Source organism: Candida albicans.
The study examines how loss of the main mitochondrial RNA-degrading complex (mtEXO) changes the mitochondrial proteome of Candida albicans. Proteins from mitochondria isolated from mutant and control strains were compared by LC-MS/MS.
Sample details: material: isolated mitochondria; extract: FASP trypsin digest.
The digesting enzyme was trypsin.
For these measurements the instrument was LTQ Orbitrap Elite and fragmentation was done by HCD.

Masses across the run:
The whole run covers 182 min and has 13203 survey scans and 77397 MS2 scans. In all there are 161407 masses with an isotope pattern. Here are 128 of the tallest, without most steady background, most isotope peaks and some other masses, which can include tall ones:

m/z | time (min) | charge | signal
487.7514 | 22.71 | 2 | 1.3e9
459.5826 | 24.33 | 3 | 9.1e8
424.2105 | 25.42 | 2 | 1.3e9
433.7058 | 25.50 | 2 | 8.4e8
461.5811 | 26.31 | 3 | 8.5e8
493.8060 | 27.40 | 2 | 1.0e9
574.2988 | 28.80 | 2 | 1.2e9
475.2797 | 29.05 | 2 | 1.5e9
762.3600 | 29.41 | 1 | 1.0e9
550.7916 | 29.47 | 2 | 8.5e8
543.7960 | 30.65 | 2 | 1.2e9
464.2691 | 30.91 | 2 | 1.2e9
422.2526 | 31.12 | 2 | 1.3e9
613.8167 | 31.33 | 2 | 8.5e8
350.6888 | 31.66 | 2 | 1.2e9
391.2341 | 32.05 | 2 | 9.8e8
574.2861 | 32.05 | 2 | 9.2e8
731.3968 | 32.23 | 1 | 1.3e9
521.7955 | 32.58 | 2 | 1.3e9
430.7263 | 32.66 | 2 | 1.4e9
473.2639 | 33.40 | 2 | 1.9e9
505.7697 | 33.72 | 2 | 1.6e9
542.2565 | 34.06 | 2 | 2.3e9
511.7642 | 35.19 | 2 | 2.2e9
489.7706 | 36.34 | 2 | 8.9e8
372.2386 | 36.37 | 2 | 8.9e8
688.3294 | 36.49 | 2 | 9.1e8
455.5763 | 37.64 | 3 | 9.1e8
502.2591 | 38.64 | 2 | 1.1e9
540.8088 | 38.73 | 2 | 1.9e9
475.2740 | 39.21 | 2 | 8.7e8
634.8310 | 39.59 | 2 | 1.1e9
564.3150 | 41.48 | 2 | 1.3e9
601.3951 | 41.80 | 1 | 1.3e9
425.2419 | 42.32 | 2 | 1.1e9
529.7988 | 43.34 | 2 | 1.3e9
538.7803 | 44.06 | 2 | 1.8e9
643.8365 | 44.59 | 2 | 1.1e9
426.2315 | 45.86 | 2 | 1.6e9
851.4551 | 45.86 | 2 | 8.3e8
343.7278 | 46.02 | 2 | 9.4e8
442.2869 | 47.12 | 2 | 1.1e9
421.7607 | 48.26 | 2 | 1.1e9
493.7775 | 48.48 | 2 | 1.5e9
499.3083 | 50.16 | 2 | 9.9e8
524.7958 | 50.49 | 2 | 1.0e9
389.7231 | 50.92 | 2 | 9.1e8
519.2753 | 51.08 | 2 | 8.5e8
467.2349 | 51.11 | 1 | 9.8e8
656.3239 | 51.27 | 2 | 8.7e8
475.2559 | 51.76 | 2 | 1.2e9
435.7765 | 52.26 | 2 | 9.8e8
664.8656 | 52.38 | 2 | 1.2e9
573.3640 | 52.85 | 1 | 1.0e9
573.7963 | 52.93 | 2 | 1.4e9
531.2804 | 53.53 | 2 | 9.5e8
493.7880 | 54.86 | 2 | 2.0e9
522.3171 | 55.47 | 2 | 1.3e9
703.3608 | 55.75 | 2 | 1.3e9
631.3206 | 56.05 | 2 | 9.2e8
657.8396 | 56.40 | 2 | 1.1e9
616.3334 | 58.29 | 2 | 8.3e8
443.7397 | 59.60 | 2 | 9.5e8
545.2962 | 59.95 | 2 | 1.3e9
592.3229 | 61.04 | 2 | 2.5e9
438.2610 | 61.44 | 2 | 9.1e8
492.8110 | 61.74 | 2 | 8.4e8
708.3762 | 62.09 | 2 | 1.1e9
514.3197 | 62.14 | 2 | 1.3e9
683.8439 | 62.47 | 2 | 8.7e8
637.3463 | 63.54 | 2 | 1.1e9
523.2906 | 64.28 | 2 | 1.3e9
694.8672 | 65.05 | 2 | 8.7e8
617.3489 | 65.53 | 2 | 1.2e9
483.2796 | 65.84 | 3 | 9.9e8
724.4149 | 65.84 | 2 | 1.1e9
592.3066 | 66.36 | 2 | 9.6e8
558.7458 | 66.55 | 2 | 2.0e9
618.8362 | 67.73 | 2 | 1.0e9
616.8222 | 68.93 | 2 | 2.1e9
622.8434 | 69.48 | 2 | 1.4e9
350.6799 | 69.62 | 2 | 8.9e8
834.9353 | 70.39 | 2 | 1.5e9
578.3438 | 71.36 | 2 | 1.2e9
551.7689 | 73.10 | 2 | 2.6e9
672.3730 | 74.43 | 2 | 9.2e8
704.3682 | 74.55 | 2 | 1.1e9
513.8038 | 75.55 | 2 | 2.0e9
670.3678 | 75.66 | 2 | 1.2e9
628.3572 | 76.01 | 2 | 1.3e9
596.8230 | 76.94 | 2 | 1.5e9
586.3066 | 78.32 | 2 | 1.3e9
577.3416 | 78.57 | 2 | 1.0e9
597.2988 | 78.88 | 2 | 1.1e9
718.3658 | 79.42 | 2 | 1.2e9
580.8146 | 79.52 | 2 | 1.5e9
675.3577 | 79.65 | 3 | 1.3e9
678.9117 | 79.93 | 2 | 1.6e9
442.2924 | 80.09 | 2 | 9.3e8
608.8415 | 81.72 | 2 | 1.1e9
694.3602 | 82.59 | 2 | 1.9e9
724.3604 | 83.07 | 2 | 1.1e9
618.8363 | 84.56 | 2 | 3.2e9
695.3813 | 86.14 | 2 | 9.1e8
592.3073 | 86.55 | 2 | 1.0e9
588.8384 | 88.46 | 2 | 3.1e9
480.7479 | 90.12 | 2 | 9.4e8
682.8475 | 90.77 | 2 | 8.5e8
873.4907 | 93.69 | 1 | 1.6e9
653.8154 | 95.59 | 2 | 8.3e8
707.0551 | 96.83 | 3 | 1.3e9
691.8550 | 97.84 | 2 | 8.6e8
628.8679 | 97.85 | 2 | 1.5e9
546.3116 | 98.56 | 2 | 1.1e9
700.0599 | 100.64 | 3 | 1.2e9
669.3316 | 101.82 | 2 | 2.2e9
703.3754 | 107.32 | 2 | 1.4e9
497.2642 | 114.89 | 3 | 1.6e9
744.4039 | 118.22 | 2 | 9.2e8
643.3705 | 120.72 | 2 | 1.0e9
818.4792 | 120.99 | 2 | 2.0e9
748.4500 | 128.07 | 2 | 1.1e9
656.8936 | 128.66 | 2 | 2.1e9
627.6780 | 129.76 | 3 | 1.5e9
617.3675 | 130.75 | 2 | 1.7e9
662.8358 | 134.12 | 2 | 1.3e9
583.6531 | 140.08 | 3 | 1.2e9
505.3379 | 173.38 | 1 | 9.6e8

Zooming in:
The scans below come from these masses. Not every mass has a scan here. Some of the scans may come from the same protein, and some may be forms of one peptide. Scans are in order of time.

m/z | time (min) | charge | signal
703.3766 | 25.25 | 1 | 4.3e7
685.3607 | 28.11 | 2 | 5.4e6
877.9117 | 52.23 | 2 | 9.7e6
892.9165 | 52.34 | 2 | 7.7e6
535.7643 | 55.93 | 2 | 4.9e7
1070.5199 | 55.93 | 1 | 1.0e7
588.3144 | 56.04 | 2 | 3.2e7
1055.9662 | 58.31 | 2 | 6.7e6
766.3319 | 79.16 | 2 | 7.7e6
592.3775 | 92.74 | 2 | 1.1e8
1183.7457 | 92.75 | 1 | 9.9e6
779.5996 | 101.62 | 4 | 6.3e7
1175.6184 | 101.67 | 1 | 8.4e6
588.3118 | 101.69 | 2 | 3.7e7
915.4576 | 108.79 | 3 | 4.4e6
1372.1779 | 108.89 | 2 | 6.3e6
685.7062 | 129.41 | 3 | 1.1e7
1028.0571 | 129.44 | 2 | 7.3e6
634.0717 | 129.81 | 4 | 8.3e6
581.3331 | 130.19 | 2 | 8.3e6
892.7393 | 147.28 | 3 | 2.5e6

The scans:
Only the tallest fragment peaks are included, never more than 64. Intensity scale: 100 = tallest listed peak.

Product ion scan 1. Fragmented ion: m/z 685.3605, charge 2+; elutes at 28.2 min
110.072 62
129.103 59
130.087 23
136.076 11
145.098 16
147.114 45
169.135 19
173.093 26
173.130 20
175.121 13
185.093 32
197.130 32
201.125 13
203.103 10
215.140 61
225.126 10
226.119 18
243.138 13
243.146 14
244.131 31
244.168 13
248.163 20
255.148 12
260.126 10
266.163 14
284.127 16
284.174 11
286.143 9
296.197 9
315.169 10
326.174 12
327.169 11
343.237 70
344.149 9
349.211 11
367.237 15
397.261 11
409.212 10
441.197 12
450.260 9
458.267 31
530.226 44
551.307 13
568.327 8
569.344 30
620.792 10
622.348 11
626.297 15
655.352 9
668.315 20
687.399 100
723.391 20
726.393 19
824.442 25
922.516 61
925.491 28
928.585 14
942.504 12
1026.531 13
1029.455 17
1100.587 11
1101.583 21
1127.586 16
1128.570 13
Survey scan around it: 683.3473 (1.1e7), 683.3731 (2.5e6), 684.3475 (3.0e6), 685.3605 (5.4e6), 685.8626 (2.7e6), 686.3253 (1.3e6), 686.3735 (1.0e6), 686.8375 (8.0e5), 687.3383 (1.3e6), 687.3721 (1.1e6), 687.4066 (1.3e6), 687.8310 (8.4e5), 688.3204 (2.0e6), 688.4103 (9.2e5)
Peak labels: 147.11: y1, 248.16: y2, 349.21: y3, 450.26: y4, 551.31: y5, 622.35: y6, 723.39: y7, 824.44: y8, 925.49: y9, 1026.53: y10, 1127.59: y11, 243.14: b2, 129.10: y1-18, 130.09: y1-17, 225.13: b2-18, 326.17: b3-18, 215.14: a2
Best match: ELTTTTTATTTTK [0.99]
Source protein: PhoD-like phosphatase domain-containing protein (CAALFM_C504950CA, A0A1D8PP33)

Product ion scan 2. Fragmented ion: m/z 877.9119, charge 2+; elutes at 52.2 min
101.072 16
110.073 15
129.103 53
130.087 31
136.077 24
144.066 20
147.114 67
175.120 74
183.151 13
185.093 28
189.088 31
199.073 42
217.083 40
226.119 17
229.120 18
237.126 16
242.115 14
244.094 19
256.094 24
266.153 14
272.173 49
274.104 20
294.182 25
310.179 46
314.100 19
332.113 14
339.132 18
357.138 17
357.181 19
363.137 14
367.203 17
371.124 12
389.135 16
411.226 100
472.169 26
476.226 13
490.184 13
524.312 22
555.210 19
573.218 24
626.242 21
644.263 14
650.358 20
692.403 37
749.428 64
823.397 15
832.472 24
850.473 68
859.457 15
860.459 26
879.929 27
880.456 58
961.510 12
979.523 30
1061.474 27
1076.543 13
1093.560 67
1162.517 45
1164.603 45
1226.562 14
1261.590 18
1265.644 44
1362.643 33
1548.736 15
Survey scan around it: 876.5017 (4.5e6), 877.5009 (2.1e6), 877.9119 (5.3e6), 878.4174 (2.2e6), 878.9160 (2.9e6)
Peak labels: 147.11: y1, 310.18: y2, 411.23: y3, 524.31: y4, 692.40: y6, 749.43: y7, 850.47: y8, 979.52: y9, 1093.56: y10, 1164.60: y11, 1265.64: y12, 217.08: b2, 332.11: b3, 389.14: b4, 490.18: b5, 129.10: y1-18, 130.09: y1-17, 832.47: y8-18, 961.51: y9-18, 1076.54: y10-17, 199.07: b2-18, 314.10: b3-18, 371.12: b4-18, 472.17: b5-18, 573.22: b6-18, 644.26: b7-18, 189.09: a2, 226.12: int. GPA, 244.09: int. NE, 256.09: int. TDG-18, 274.10: int. TDG, 136.08: Y immonium
Best match: DTDGTTANETGPAITYK [0.99]
Source protein: PhoD-like phosphatase domain-containing protein (CAALFM_C504950CA, A0A1D8PP33)

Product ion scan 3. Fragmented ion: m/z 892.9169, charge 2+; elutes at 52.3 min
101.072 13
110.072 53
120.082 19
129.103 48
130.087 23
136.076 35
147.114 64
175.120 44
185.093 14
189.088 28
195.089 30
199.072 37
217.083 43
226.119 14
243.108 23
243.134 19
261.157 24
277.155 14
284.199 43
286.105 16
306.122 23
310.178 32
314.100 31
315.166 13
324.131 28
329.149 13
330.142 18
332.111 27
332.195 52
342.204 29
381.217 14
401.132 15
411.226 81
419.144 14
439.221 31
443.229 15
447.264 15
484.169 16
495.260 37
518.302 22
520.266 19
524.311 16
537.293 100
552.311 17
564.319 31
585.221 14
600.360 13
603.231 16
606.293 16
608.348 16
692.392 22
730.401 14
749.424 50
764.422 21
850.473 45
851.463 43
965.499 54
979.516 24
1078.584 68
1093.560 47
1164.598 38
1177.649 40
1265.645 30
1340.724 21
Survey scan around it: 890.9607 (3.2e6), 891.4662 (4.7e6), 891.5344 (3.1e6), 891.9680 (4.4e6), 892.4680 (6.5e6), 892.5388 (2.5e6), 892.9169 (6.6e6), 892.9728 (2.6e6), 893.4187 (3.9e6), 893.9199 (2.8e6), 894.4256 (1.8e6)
Peak labels: 147.11: y1, 310.18: y2, 411.23: y3, 524.31: y4, 749.42: y7, 850.47: y8, 979.52: y9, 1093.56: y10, 1164.60: y11, 1265.65: y12, 217.08: b2, 332.11: b3, 419.14: b4, 129.10: y1-18, 130.09: y1-17, 199.07: b2-18, 314.10: b3-18, 401.13: b4-18, 603.23: b6-18, 189.09: a2, 226.12: int. GPA, 136.08: Y immonium
Best match: DTDSTTANETGPAITYK [0.99]
Source protein: a variant or close relative of PhoD-like phosphatase domain-containing protein (CAALFM_C504950CA, A0A1D8PP33)
Apparently also in the isolation window: LSNQYVINSGAVPHQR (2+, m/z 891.97): 175.12: y1, 315.17: b3, 443.23: b4, 537.29: y4, 606.29: b5, 764.42: y7, 965.50: y9, 1078.58: y10, 1177.65: y11, 1340.72: y12

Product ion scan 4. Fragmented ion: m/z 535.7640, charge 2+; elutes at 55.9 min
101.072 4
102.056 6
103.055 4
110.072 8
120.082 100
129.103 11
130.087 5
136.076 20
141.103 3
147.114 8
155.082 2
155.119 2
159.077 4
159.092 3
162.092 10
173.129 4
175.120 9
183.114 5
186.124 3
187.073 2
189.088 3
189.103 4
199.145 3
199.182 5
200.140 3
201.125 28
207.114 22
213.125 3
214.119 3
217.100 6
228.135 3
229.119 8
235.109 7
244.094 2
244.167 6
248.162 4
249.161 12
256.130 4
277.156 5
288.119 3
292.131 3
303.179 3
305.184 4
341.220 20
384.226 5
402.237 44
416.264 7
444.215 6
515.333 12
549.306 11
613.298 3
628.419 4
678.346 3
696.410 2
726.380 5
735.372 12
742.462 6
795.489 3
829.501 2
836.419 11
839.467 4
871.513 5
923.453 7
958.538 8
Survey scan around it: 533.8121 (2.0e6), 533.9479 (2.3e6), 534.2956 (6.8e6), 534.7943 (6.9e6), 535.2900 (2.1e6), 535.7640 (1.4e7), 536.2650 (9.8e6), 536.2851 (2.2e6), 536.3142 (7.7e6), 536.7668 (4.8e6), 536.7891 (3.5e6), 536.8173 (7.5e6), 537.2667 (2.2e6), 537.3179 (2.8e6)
Peak labels: 147.11: y1, 248.16: y2, 305.18: y3, 402.24: y4, 549.31: y5, 678.35: y6, 735.37: y7, 836.42: y8, 923.45: y9, 235.11: b2, 129.10: y1-18, 130.09: y1-17, 384.23: y4-18, 217.10: b2-18, 207.11: a2, 155.08: int. PG, 159.08: int. TG, 187.07: int. GE, 189.09: int. ST, 256.13: int. PGT, 288.12: int. TGE, 102.06: E immonium, 120.08: F immonium
Best match: FSTGEFPGTK [0.99]
Source protein: PhoD-like phosphatase domain-containing protein (CAALFM_C504950CA, A0A1D8PP33)
Apparently also in the isolation window: LSENIVIQR (2+, m/z 536.31): 175.12: y1, 201.13: b2, 303.18: y2, 416.26: y3, 515.33: y4, 628.42: y5, 742.46: y6, 958.54: y8

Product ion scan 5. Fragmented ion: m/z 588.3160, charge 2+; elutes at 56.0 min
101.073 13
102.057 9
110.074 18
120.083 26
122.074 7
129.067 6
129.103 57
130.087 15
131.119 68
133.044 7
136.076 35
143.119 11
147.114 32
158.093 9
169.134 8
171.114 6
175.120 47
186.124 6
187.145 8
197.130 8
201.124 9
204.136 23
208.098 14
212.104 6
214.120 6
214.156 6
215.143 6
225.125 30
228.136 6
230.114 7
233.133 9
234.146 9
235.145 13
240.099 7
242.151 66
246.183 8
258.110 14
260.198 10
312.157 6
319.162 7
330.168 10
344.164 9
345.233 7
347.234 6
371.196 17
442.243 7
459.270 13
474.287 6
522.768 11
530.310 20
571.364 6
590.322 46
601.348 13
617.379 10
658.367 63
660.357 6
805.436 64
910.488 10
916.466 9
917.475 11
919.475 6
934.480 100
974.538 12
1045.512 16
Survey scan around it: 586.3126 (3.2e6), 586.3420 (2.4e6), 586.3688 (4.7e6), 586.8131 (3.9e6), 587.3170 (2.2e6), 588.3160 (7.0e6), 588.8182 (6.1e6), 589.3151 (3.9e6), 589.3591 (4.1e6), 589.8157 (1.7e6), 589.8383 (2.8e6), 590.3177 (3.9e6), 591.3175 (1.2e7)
Peak labels: 175.12: y1, 459.27: y4, 530.31: y5, 601.35: y6, 658.37: y7, 805.44: y8, 934.48: y9, 242.15: b2, 371.20: b3, 158.09: y1-17, 442.24: y4-17, 916.47: y9-18, 1045.51: y10-17, 522.77: y10-18^2, 225.13: b2-17, 214.16: a2, 129.07: int. GA, 143.12: int. GI-28, 171.11: int. GI, 230.11: int. QE-28, 240.10: int. QE-18, 258.11: int. QE, 120.08: F immonium
Best match: LQEFGAANGIR [0.99]
Source protein: PhoD-like phosphatase domain-containing protein (CAALFM_C504950CA, A0A1D8PP33)

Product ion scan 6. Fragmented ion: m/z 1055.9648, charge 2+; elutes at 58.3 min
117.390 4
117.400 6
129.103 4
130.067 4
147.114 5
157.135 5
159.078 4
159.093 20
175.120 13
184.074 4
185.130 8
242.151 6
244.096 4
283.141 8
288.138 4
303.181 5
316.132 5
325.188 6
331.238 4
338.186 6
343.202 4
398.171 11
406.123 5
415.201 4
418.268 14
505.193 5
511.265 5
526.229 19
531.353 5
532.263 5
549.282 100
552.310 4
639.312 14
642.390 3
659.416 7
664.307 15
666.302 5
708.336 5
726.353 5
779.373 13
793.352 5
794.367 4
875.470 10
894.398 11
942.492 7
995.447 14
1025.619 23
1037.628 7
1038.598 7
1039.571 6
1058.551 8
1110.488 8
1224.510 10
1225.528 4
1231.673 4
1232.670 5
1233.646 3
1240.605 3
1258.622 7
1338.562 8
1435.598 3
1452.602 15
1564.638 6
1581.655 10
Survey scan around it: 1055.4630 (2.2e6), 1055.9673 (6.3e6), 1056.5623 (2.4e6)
Peak labels: 175.12: y1, 338.19: y2, 549.28: y4, 664.31: y5, 793.35: y6, 894.40: y7, 995.45: y8, 1110.49: y9, 1224.51: y10, 1338.56: y11, 1452.60: y12, 1581.66: y13, 185.13: b2, 242.15: b3, 343.20: b4, 532.26: y4-17, 1435.60: y12-17, 1564.64: y13-17, 325.19: b4-18, 511.27: b5-18, 157.14: a2, 159.08: int. GT, 244.10: int. EN, 288.14: int. TW, 316.13: int. WE, 159.09: W immonium
Best match: LAGTWENNNDTTEDPNYR picked at isotope +1 [0.99]
Source protein: PhoD-like phosphatase domain-containing protein (CAALFM_C504950CA, A0A1D8PP33)

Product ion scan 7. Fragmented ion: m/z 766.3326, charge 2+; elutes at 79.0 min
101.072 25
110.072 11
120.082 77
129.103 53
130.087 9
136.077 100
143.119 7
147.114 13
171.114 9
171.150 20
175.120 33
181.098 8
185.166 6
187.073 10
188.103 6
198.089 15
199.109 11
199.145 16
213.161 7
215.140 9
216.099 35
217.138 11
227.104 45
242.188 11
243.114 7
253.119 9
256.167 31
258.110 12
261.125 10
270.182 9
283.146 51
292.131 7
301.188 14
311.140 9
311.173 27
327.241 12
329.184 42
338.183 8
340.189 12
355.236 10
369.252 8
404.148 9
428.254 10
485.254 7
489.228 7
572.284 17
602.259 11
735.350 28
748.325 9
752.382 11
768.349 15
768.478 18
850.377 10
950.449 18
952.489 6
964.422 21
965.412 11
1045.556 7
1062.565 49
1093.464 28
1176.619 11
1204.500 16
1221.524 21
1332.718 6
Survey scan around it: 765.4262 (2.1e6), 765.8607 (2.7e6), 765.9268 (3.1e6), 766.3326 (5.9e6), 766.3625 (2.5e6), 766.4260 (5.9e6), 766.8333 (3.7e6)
Peak labels: 175.12: y1, 338.18: y2, 485.25: y3, 572.28: y4, 735.35: y5, 850.38: y6, 964.42: y7, 1093.46: y8, 1221.52: y9, 311.14: b2, 1204.50: y9-17, 602.26: y9-18^2, 283.15: a2, 101.07: Q immonium, 120.08: F immonium, 136.08: Y immonium
Best match: FYQENDYSFYR [0.99]
Source protein: PhoD-like phosphatase domain-containing protein (CAALFM_C504950CA, A0A1D8PP33)
Apparently also in the isolation window: VVGVILGDNSTDTIK (2+, m/z 765.93): 147.11: y1, 199.15: b2, 256.17: b3, 355.24: b4, 950.45: y9, 1176.62: y11

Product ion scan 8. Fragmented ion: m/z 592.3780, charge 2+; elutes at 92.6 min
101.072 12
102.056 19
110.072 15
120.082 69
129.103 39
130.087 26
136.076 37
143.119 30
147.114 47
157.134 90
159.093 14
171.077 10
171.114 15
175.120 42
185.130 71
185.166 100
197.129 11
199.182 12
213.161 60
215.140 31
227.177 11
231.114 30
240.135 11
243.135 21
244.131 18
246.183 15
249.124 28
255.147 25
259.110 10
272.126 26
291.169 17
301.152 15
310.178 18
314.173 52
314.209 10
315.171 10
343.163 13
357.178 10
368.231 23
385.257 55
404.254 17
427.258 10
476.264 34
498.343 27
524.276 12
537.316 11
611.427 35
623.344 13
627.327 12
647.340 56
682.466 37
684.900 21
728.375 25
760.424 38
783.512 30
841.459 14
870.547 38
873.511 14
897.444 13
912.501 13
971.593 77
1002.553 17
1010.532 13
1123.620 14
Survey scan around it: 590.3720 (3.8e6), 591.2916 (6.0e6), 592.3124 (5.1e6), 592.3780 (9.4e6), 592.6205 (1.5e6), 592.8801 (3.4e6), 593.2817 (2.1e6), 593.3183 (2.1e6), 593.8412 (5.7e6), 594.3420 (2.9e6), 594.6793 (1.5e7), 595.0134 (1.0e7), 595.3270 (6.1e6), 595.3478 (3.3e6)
Peak labels: 175.12: y1, 385.26: y3, 498.34: y4, 611.43: y5, 682.47: y6, 783.51: y7, 870.55: y8, 971.59: y9, 213.16: b2, 314.21: b3, 368.23: y3-17, 427.26: y8-17^2, 185.17: a2
Best match: VLTSTALIPIR [0.99]
Source protein: PhoD-like phosphatase domain-containing protein (CAALFM_C504950CA, A0A1D8PP33)

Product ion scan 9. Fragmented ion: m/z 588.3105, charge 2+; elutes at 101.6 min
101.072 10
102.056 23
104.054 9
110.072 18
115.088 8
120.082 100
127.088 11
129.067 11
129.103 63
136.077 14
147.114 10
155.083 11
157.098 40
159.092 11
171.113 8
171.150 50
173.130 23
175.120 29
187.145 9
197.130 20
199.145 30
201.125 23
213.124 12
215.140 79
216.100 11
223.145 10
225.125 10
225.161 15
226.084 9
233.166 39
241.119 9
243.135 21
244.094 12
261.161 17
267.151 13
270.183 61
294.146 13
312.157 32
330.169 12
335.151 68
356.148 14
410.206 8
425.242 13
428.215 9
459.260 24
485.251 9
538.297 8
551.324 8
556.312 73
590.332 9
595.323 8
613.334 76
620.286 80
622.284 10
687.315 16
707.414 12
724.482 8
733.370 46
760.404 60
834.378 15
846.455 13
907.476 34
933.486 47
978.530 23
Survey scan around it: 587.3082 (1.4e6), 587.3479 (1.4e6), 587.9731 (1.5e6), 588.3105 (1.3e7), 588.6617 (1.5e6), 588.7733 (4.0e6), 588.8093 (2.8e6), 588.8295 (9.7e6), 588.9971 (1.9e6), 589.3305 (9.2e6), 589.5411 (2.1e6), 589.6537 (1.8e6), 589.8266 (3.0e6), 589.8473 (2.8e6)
Peak labels: 175.12: y1, 335.15: y2, 620.29: y5, 733.37: y6, 846.46: y7, 933.49: y8, 243.14: b2, 330.17: b3, 225.13: b2-18, 312.16: b3-18, 425.24: b4-18, 102.06: a1, 215.14: a2
Best match: EISLLGLDC[+57.0215]R [0.99]
Source protein: PhoD-like phosphatase domain-containing protein (CAALFM_C504950CA, A0A1D8PP33)
Apparently also in the isolation window: GVLFFGPPGTGK (2+, m/z 588.83): 147.11: y1, 157.10: b2, 270.18: b3, 459.26: y5, 556.31: y6, 613.33: y7, 760.40: y8, 907.48: y9

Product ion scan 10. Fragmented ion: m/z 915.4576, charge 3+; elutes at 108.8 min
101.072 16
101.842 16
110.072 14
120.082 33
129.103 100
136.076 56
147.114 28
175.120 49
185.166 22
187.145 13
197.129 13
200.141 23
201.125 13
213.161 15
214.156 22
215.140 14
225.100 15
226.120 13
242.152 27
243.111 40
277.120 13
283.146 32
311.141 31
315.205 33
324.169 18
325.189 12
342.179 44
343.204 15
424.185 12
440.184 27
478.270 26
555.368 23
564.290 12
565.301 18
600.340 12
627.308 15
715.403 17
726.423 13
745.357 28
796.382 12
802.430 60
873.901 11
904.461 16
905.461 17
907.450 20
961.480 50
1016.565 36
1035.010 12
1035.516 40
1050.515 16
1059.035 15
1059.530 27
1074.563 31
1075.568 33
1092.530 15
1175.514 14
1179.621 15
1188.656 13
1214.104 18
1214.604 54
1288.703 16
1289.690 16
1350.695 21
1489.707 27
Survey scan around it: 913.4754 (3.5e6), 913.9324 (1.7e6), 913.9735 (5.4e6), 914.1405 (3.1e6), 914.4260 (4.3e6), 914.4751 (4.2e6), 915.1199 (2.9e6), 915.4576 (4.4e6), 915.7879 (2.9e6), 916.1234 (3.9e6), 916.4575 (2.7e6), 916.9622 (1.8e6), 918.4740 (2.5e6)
Peak labels: 175.12: y1, 555.37: y5, 715.40: y6, 802.43: y7, 1016.57: y9, 1179.62: y10, 1350.70: y12, 1059.04: y19^2, 243.11: b2, 342.18: b3, 627.31: b6, 1050.52: y19-17^2, 225.10: b2-18, 324.17: b3-18, 101.07: a1, 424.19: int. PPND, 136.08: Y immonium, 1059.53: y19^2 M+1
Best match: QNVPTSPPNDETLGNYTISC[+57.0215]GPILR picked at isotope +1 [0.90]
Source protein: PhoD-like phosphatase domain-containing protein (CAALFM_C504950CA, A0A1D8PP33)

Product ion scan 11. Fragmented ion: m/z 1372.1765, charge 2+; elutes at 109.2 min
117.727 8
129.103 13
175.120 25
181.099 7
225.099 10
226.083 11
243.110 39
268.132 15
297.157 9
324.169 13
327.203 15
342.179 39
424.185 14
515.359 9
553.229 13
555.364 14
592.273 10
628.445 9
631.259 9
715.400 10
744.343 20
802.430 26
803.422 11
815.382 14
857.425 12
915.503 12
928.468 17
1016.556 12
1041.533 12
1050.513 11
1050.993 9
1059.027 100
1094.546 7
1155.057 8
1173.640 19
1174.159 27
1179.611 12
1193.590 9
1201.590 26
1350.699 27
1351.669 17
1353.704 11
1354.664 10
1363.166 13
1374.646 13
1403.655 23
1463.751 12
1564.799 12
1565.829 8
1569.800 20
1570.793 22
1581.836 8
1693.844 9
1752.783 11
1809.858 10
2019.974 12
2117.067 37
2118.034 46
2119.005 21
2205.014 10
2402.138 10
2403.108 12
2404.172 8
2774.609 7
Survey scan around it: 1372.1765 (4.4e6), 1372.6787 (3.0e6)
Peak labels: 175.12: y1, 555.36: y5, 715.40: y6, 802.43: y7, 915.50: y8, 1016.56: y9, 1179.61: y10, 1350.70: y12, 1463.75: y13, 1564.80: y14, 1693.84: y15, 2019.97: y18, 2117.07: y19, 1059.03: y19^2, 2402.14: y22, 1201.59: y22^2, 243.11: b2, 342.18: b3, 1050.51: y19-17^2, 225.10: b2-18, 226.08: b2-17, 324.17: b3-18, 1363.17: prec-18^2, 424.19: int. PPND, 553.23: int. PPNDE
Best match: QNVPTSPPNDETLGNYTISC[+57.0215]GPILR [0.99]
Source protein: PhoD-like phosphatase domain-containing protein (CAALFM_C504950CA, A0A1D8PP33)

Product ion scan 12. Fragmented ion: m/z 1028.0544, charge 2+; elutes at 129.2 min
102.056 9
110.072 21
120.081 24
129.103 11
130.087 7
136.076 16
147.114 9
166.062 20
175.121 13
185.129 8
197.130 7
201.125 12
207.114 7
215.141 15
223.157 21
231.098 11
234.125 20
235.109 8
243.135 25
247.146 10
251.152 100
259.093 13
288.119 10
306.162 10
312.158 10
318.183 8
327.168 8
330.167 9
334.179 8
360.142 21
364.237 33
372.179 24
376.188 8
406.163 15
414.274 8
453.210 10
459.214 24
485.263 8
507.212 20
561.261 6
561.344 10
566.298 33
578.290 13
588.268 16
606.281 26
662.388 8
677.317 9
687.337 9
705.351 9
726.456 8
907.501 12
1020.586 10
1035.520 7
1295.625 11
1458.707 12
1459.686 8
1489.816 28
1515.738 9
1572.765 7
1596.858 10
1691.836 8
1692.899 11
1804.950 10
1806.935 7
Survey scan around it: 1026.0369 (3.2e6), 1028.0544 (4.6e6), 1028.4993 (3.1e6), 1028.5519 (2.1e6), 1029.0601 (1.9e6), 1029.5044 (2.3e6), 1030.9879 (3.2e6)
Peak labels: 147.11: y1, 561.34: y5, 662.39: y6, 907.50: y9, 1020.59: y10, 1489.82: y14, 1804.95: y17, 251.15: b2, 364.24: b3, 566.30: b5, 1035.52: b9, 129.10: y1-18, 130.09: y1-17, 223.16: a2, 453.21: int. HLSD, 110.07: H immonium, 120.08: F immonium
Best match: LHLSDPSWVLGSTTGPFIK [0.90]
Source protein: PhoD-like phosphatase domain-containing protein (CAALFM_C504950CA, A0A1D8PP33)

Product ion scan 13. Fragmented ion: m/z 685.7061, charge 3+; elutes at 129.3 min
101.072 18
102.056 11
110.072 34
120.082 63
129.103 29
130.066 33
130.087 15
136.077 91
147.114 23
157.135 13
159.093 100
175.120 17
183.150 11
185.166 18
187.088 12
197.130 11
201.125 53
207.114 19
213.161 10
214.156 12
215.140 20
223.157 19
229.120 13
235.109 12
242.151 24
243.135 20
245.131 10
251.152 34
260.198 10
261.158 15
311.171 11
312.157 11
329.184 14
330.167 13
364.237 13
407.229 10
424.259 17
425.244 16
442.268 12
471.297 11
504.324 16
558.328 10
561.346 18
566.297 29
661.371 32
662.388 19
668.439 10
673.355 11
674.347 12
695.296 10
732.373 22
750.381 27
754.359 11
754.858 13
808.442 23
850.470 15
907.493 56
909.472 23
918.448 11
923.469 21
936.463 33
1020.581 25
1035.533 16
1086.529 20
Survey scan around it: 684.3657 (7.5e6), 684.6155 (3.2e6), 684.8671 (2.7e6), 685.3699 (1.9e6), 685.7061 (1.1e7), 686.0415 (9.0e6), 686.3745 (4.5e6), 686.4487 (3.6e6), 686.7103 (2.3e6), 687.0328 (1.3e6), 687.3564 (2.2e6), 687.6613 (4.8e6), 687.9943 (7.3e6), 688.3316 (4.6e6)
Same neutral mass as scan 12, at another charge and at about the same time. The peaks in common include scan 12's b3, b5, b9, y1, y5, y6, y9 and y10.
Peak labels: 147.11: y1, 260.20: y2, 504.32: y4, 561.35: y5, 662.39: y6, 850.47: y8, 907.49: y9, 1020.58: y10, 251.15: b2, 364.24: b3, 566.30: b5, 750.38: b7, 936.46: b8, 1035.53: b9, 129.10: y1-18, 130.09: y1-17, 732.37: b7-18, 918.45: b8-18, 223.16: a2, 185.17: int. VL-28, 201.13: int. LS, 213.16: int. VL, 245.13: int. PF, 110.07: H immonium, 120.08: F immonium, 159.09: W immonium
Best match: LHLSDPSWVLGSTTGPFIK [0.99]
Source protein: PhoD-like phosphatase domain-containing protein (CAALFM_C504950CA, A0A1D8PP33)

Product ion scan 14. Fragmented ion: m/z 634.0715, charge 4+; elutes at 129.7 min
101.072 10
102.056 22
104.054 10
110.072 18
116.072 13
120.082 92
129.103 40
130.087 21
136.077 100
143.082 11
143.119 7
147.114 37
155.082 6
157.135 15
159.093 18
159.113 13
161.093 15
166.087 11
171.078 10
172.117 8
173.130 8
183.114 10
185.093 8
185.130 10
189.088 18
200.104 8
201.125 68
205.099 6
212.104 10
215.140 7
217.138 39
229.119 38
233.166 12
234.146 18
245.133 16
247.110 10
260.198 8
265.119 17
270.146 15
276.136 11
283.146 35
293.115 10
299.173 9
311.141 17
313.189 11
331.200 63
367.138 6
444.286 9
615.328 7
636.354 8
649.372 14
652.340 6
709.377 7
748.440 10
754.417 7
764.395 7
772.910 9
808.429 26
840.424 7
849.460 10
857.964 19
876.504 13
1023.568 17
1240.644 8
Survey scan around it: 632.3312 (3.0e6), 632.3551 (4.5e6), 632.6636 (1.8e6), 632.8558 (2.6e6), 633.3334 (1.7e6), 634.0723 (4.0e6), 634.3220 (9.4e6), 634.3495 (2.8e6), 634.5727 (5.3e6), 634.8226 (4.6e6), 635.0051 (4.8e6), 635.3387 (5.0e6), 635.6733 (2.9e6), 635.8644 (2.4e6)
Peak labels: 147.11: y1, 234.15: y2, 331.20: y3, 444.29: y4, 754.42: y6, 1240.64: y10, 229.12: b2, 652.34: b5, 129.10: y1-18, 130.09: y1-17, 313.19: y3-18, 201.13: a2, 185.09: int. PS, 212.10: int. PN, 265.12: int. EY-28, 276.14: int. FQ, 283.15: int. YF-28, 293.12: int. EY, 311.14: int. YF, 367.14: int. DNH, 101.07: Q immonium, 102.06: E immonium, 110.07: H immonium, 120.08: F immonium, 136.08: Y immonium
Best match: VEYFIDNHFKPNFQFYLPSK [0.90]
Source protein: PhoD-like phosphatase domain-containing protein (CAALFM_C504950CA, A0A1D8PP33)

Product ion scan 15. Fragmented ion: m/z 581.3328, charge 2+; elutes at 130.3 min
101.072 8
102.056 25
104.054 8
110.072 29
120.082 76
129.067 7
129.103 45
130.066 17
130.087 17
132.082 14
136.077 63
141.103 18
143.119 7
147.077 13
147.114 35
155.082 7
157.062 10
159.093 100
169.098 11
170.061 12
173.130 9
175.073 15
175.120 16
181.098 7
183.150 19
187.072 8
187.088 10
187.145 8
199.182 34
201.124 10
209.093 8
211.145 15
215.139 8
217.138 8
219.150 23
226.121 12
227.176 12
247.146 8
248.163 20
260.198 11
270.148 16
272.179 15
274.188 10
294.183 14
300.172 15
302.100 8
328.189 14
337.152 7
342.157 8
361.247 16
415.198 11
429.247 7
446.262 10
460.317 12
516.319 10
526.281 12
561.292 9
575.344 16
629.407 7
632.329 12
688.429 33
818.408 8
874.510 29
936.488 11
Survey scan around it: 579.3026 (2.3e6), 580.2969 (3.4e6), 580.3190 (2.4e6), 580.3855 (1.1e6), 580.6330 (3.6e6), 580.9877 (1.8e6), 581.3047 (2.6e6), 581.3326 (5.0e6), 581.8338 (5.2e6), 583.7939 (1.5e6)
Peak labels: 147.11: y1, 248.16: y2, 361.25: y3, 460.32: y4, 575.34: y5, 688.43: y6, 874.51: y7, 175.07: b2, 129.10: y1-18, 130.09: y1-17, 429.25: y7-17^2, 157.06: b2-18, 270.15: b3-18, 147.08: a2, 328.19: int. LDV, 415.20: int. WLD, 159.09: W immonium
Best match: SSLWLDVLTK [0.99]
Source protein: PhoD-like phosphatase domain-containing protein (CAALFM_C504950CA, A0A1D8PP33)
Apparently also in the isolation window: FVAPLYTEWADGEIK (3+, m/z 580.30): 247.15: b2, 260.20: y2, 446.26: y4, 561.29: y5, 632.33: y6, 818.41: y7

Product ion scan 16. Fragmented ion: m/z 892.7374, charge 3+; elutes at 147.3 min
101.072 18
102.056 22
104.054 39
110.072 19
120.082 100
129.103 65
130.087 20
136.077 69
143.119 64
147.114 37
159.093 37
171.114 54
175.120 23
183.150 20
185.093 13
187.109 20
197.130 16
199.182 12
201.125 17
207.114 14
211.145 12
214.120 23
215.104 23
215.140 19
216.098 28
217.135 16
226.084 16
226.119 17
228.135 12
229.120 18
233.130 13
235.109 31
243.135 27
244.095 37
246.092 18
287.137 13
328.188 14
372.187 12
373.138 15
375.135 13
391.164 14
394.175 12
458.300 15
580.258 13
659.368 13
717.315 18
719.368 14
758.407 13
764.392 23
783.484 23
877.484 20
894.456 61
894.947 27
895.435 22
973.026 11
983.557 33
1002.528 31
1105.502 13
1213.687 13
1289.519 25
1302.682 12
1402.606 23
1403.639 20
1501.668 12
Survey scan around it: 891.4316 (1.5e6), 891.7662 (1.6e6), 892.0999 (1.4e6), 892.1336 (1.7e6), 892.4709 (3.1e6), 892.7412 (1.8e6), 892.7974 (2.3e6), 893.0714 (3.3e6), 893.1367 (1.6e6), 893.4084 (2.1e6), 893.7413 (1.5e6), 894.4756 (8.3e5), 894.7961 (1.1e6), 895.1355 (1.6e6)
Peak labels: 147.11: y1, 394.18: y3, 580.26: y4, 717.32: y5, 1289.52: y10, 1402.61: y11, 1501.67: y12, 171.11: b2, 129.10: y1-18, 130.09: y1-17, 143.12: a2, 328.19: int. VEV, 391.16: int. NEF, 102.06: E immonium, 110.07: H immonium, 120.08: F immonium, 159.09: W immonium
Best match: GLVNEFDGDVEVLDDLNDHWC[+57.0215]SK [0.90]
Source protein: PhoD-like phosphatase domain-containing protein (CAALFM_C504950CA, A0A1D8PP33)

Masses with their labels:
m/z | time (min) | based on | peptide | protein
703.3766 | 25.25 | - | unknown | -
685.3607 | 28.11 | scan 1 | ELTTTTTATTTTK | PhoD-like phosphatase domain-containing protein (A0A1D8PP33)
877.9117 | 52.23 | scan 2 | DTDGTTANETGPAITYK | PhoD-like phosphatase domain-containing protein (A0A1D8PP33)
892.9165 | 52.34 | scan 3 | DTDSTTANETGPAITYK | a variant or close relative of PhoD-like phosphatase domain-containing protein (A0A1D8PP33)
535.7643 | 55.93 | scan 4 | FSTGEFPGTK | PhoD-like phosphatase domain-containing protein (A0A1D8PP33)
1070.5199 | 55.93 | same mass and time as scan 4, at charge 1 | FSTGEFPGTK | PhoD-like phosphatase domain-containing protein (A0A1D8PP33)
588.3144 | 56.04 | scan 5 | LQEFGAANGIR | PhoD-like phosphatase domain-containing protein (A0A1D8PP33)
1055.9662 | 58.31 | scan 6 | LAGTWENNNDTTEDPNYR picked at isotope +1 | PhoD-like phosphatase domain-containing protein (A0A1D8PP33)
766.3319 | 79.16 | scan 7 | FYQENDYSFYR | PhoD-like phosphatase domain-containing protein (A0A1D8PP33)
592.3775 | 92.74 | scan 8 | VLTSTALIPIR | PhoD-like phosphatase domain-containing protein (A0A1D8PP33)
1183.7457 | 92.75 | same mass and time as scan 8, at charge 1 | VLTSTALIPIR | PhoD-like phosphatase domain-containing protein (A0A1D8PP33)
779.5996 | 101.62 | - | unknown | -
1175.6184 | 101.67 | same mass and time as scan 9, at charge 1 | EISLLGLDC[+57.0215]R | PhoD-like phosphatase domain-containing protein (A0A1D8PP33)
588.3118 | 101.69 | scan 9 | EISLLGLDC[+57.0215]R | PhoD-like phosphatase domain-containing protein (A0A1D8PP33)
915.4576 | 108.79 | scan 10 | QNVPTSPPNDETLGNYTISC[+57.0215]GPILR picked at isotope +1 | PhoD-like phosphatase domain-containing protein (A0A1D8PP33)
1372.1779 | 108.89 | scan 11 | QNVPTSPPNDETLGNYTISC[+57.0215]GPILR | PhoD-like phosphatase domain-containing protein (A0A1D8PP33)
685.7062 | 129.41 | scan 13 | LHLSDPSWVLGSTTGPFIK | PhoD-like phosphatase domain-containing protein (A0A1D8PP33)
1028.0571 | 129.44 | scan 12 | LHLSDPSWVLGSTTGPFIK | PhoD-like phosphatase domain-containing protein (A0A1D8PP33)
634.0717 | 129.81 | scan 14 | VEYFIDNHFKPNFQFYLPSK | PhoD-like phosphatase domain-containing protein (A0A1D8PP33)
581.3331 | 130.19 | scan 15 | SSLWLDVLTK | PhoD-like phosphatase domain-containing protein (A0A1D8PP33)
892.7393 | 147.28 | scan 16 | GLVNEFDGDVEVLDDLNDHWC[+57.0215]SK | PhoD-like phosphatase domain-containing protein (A0A1D8PP33)

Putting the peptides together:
- Scans 1, 2, 3, 4, 5, 6, 7, 8, 9, 10, 11, 12, 13, 14, 15 and 16: 14 peptides of PhoD-like phosphatase domain-containing protein (CAALFM_C504950CA, A0A1D8PP33) or of its close relatives.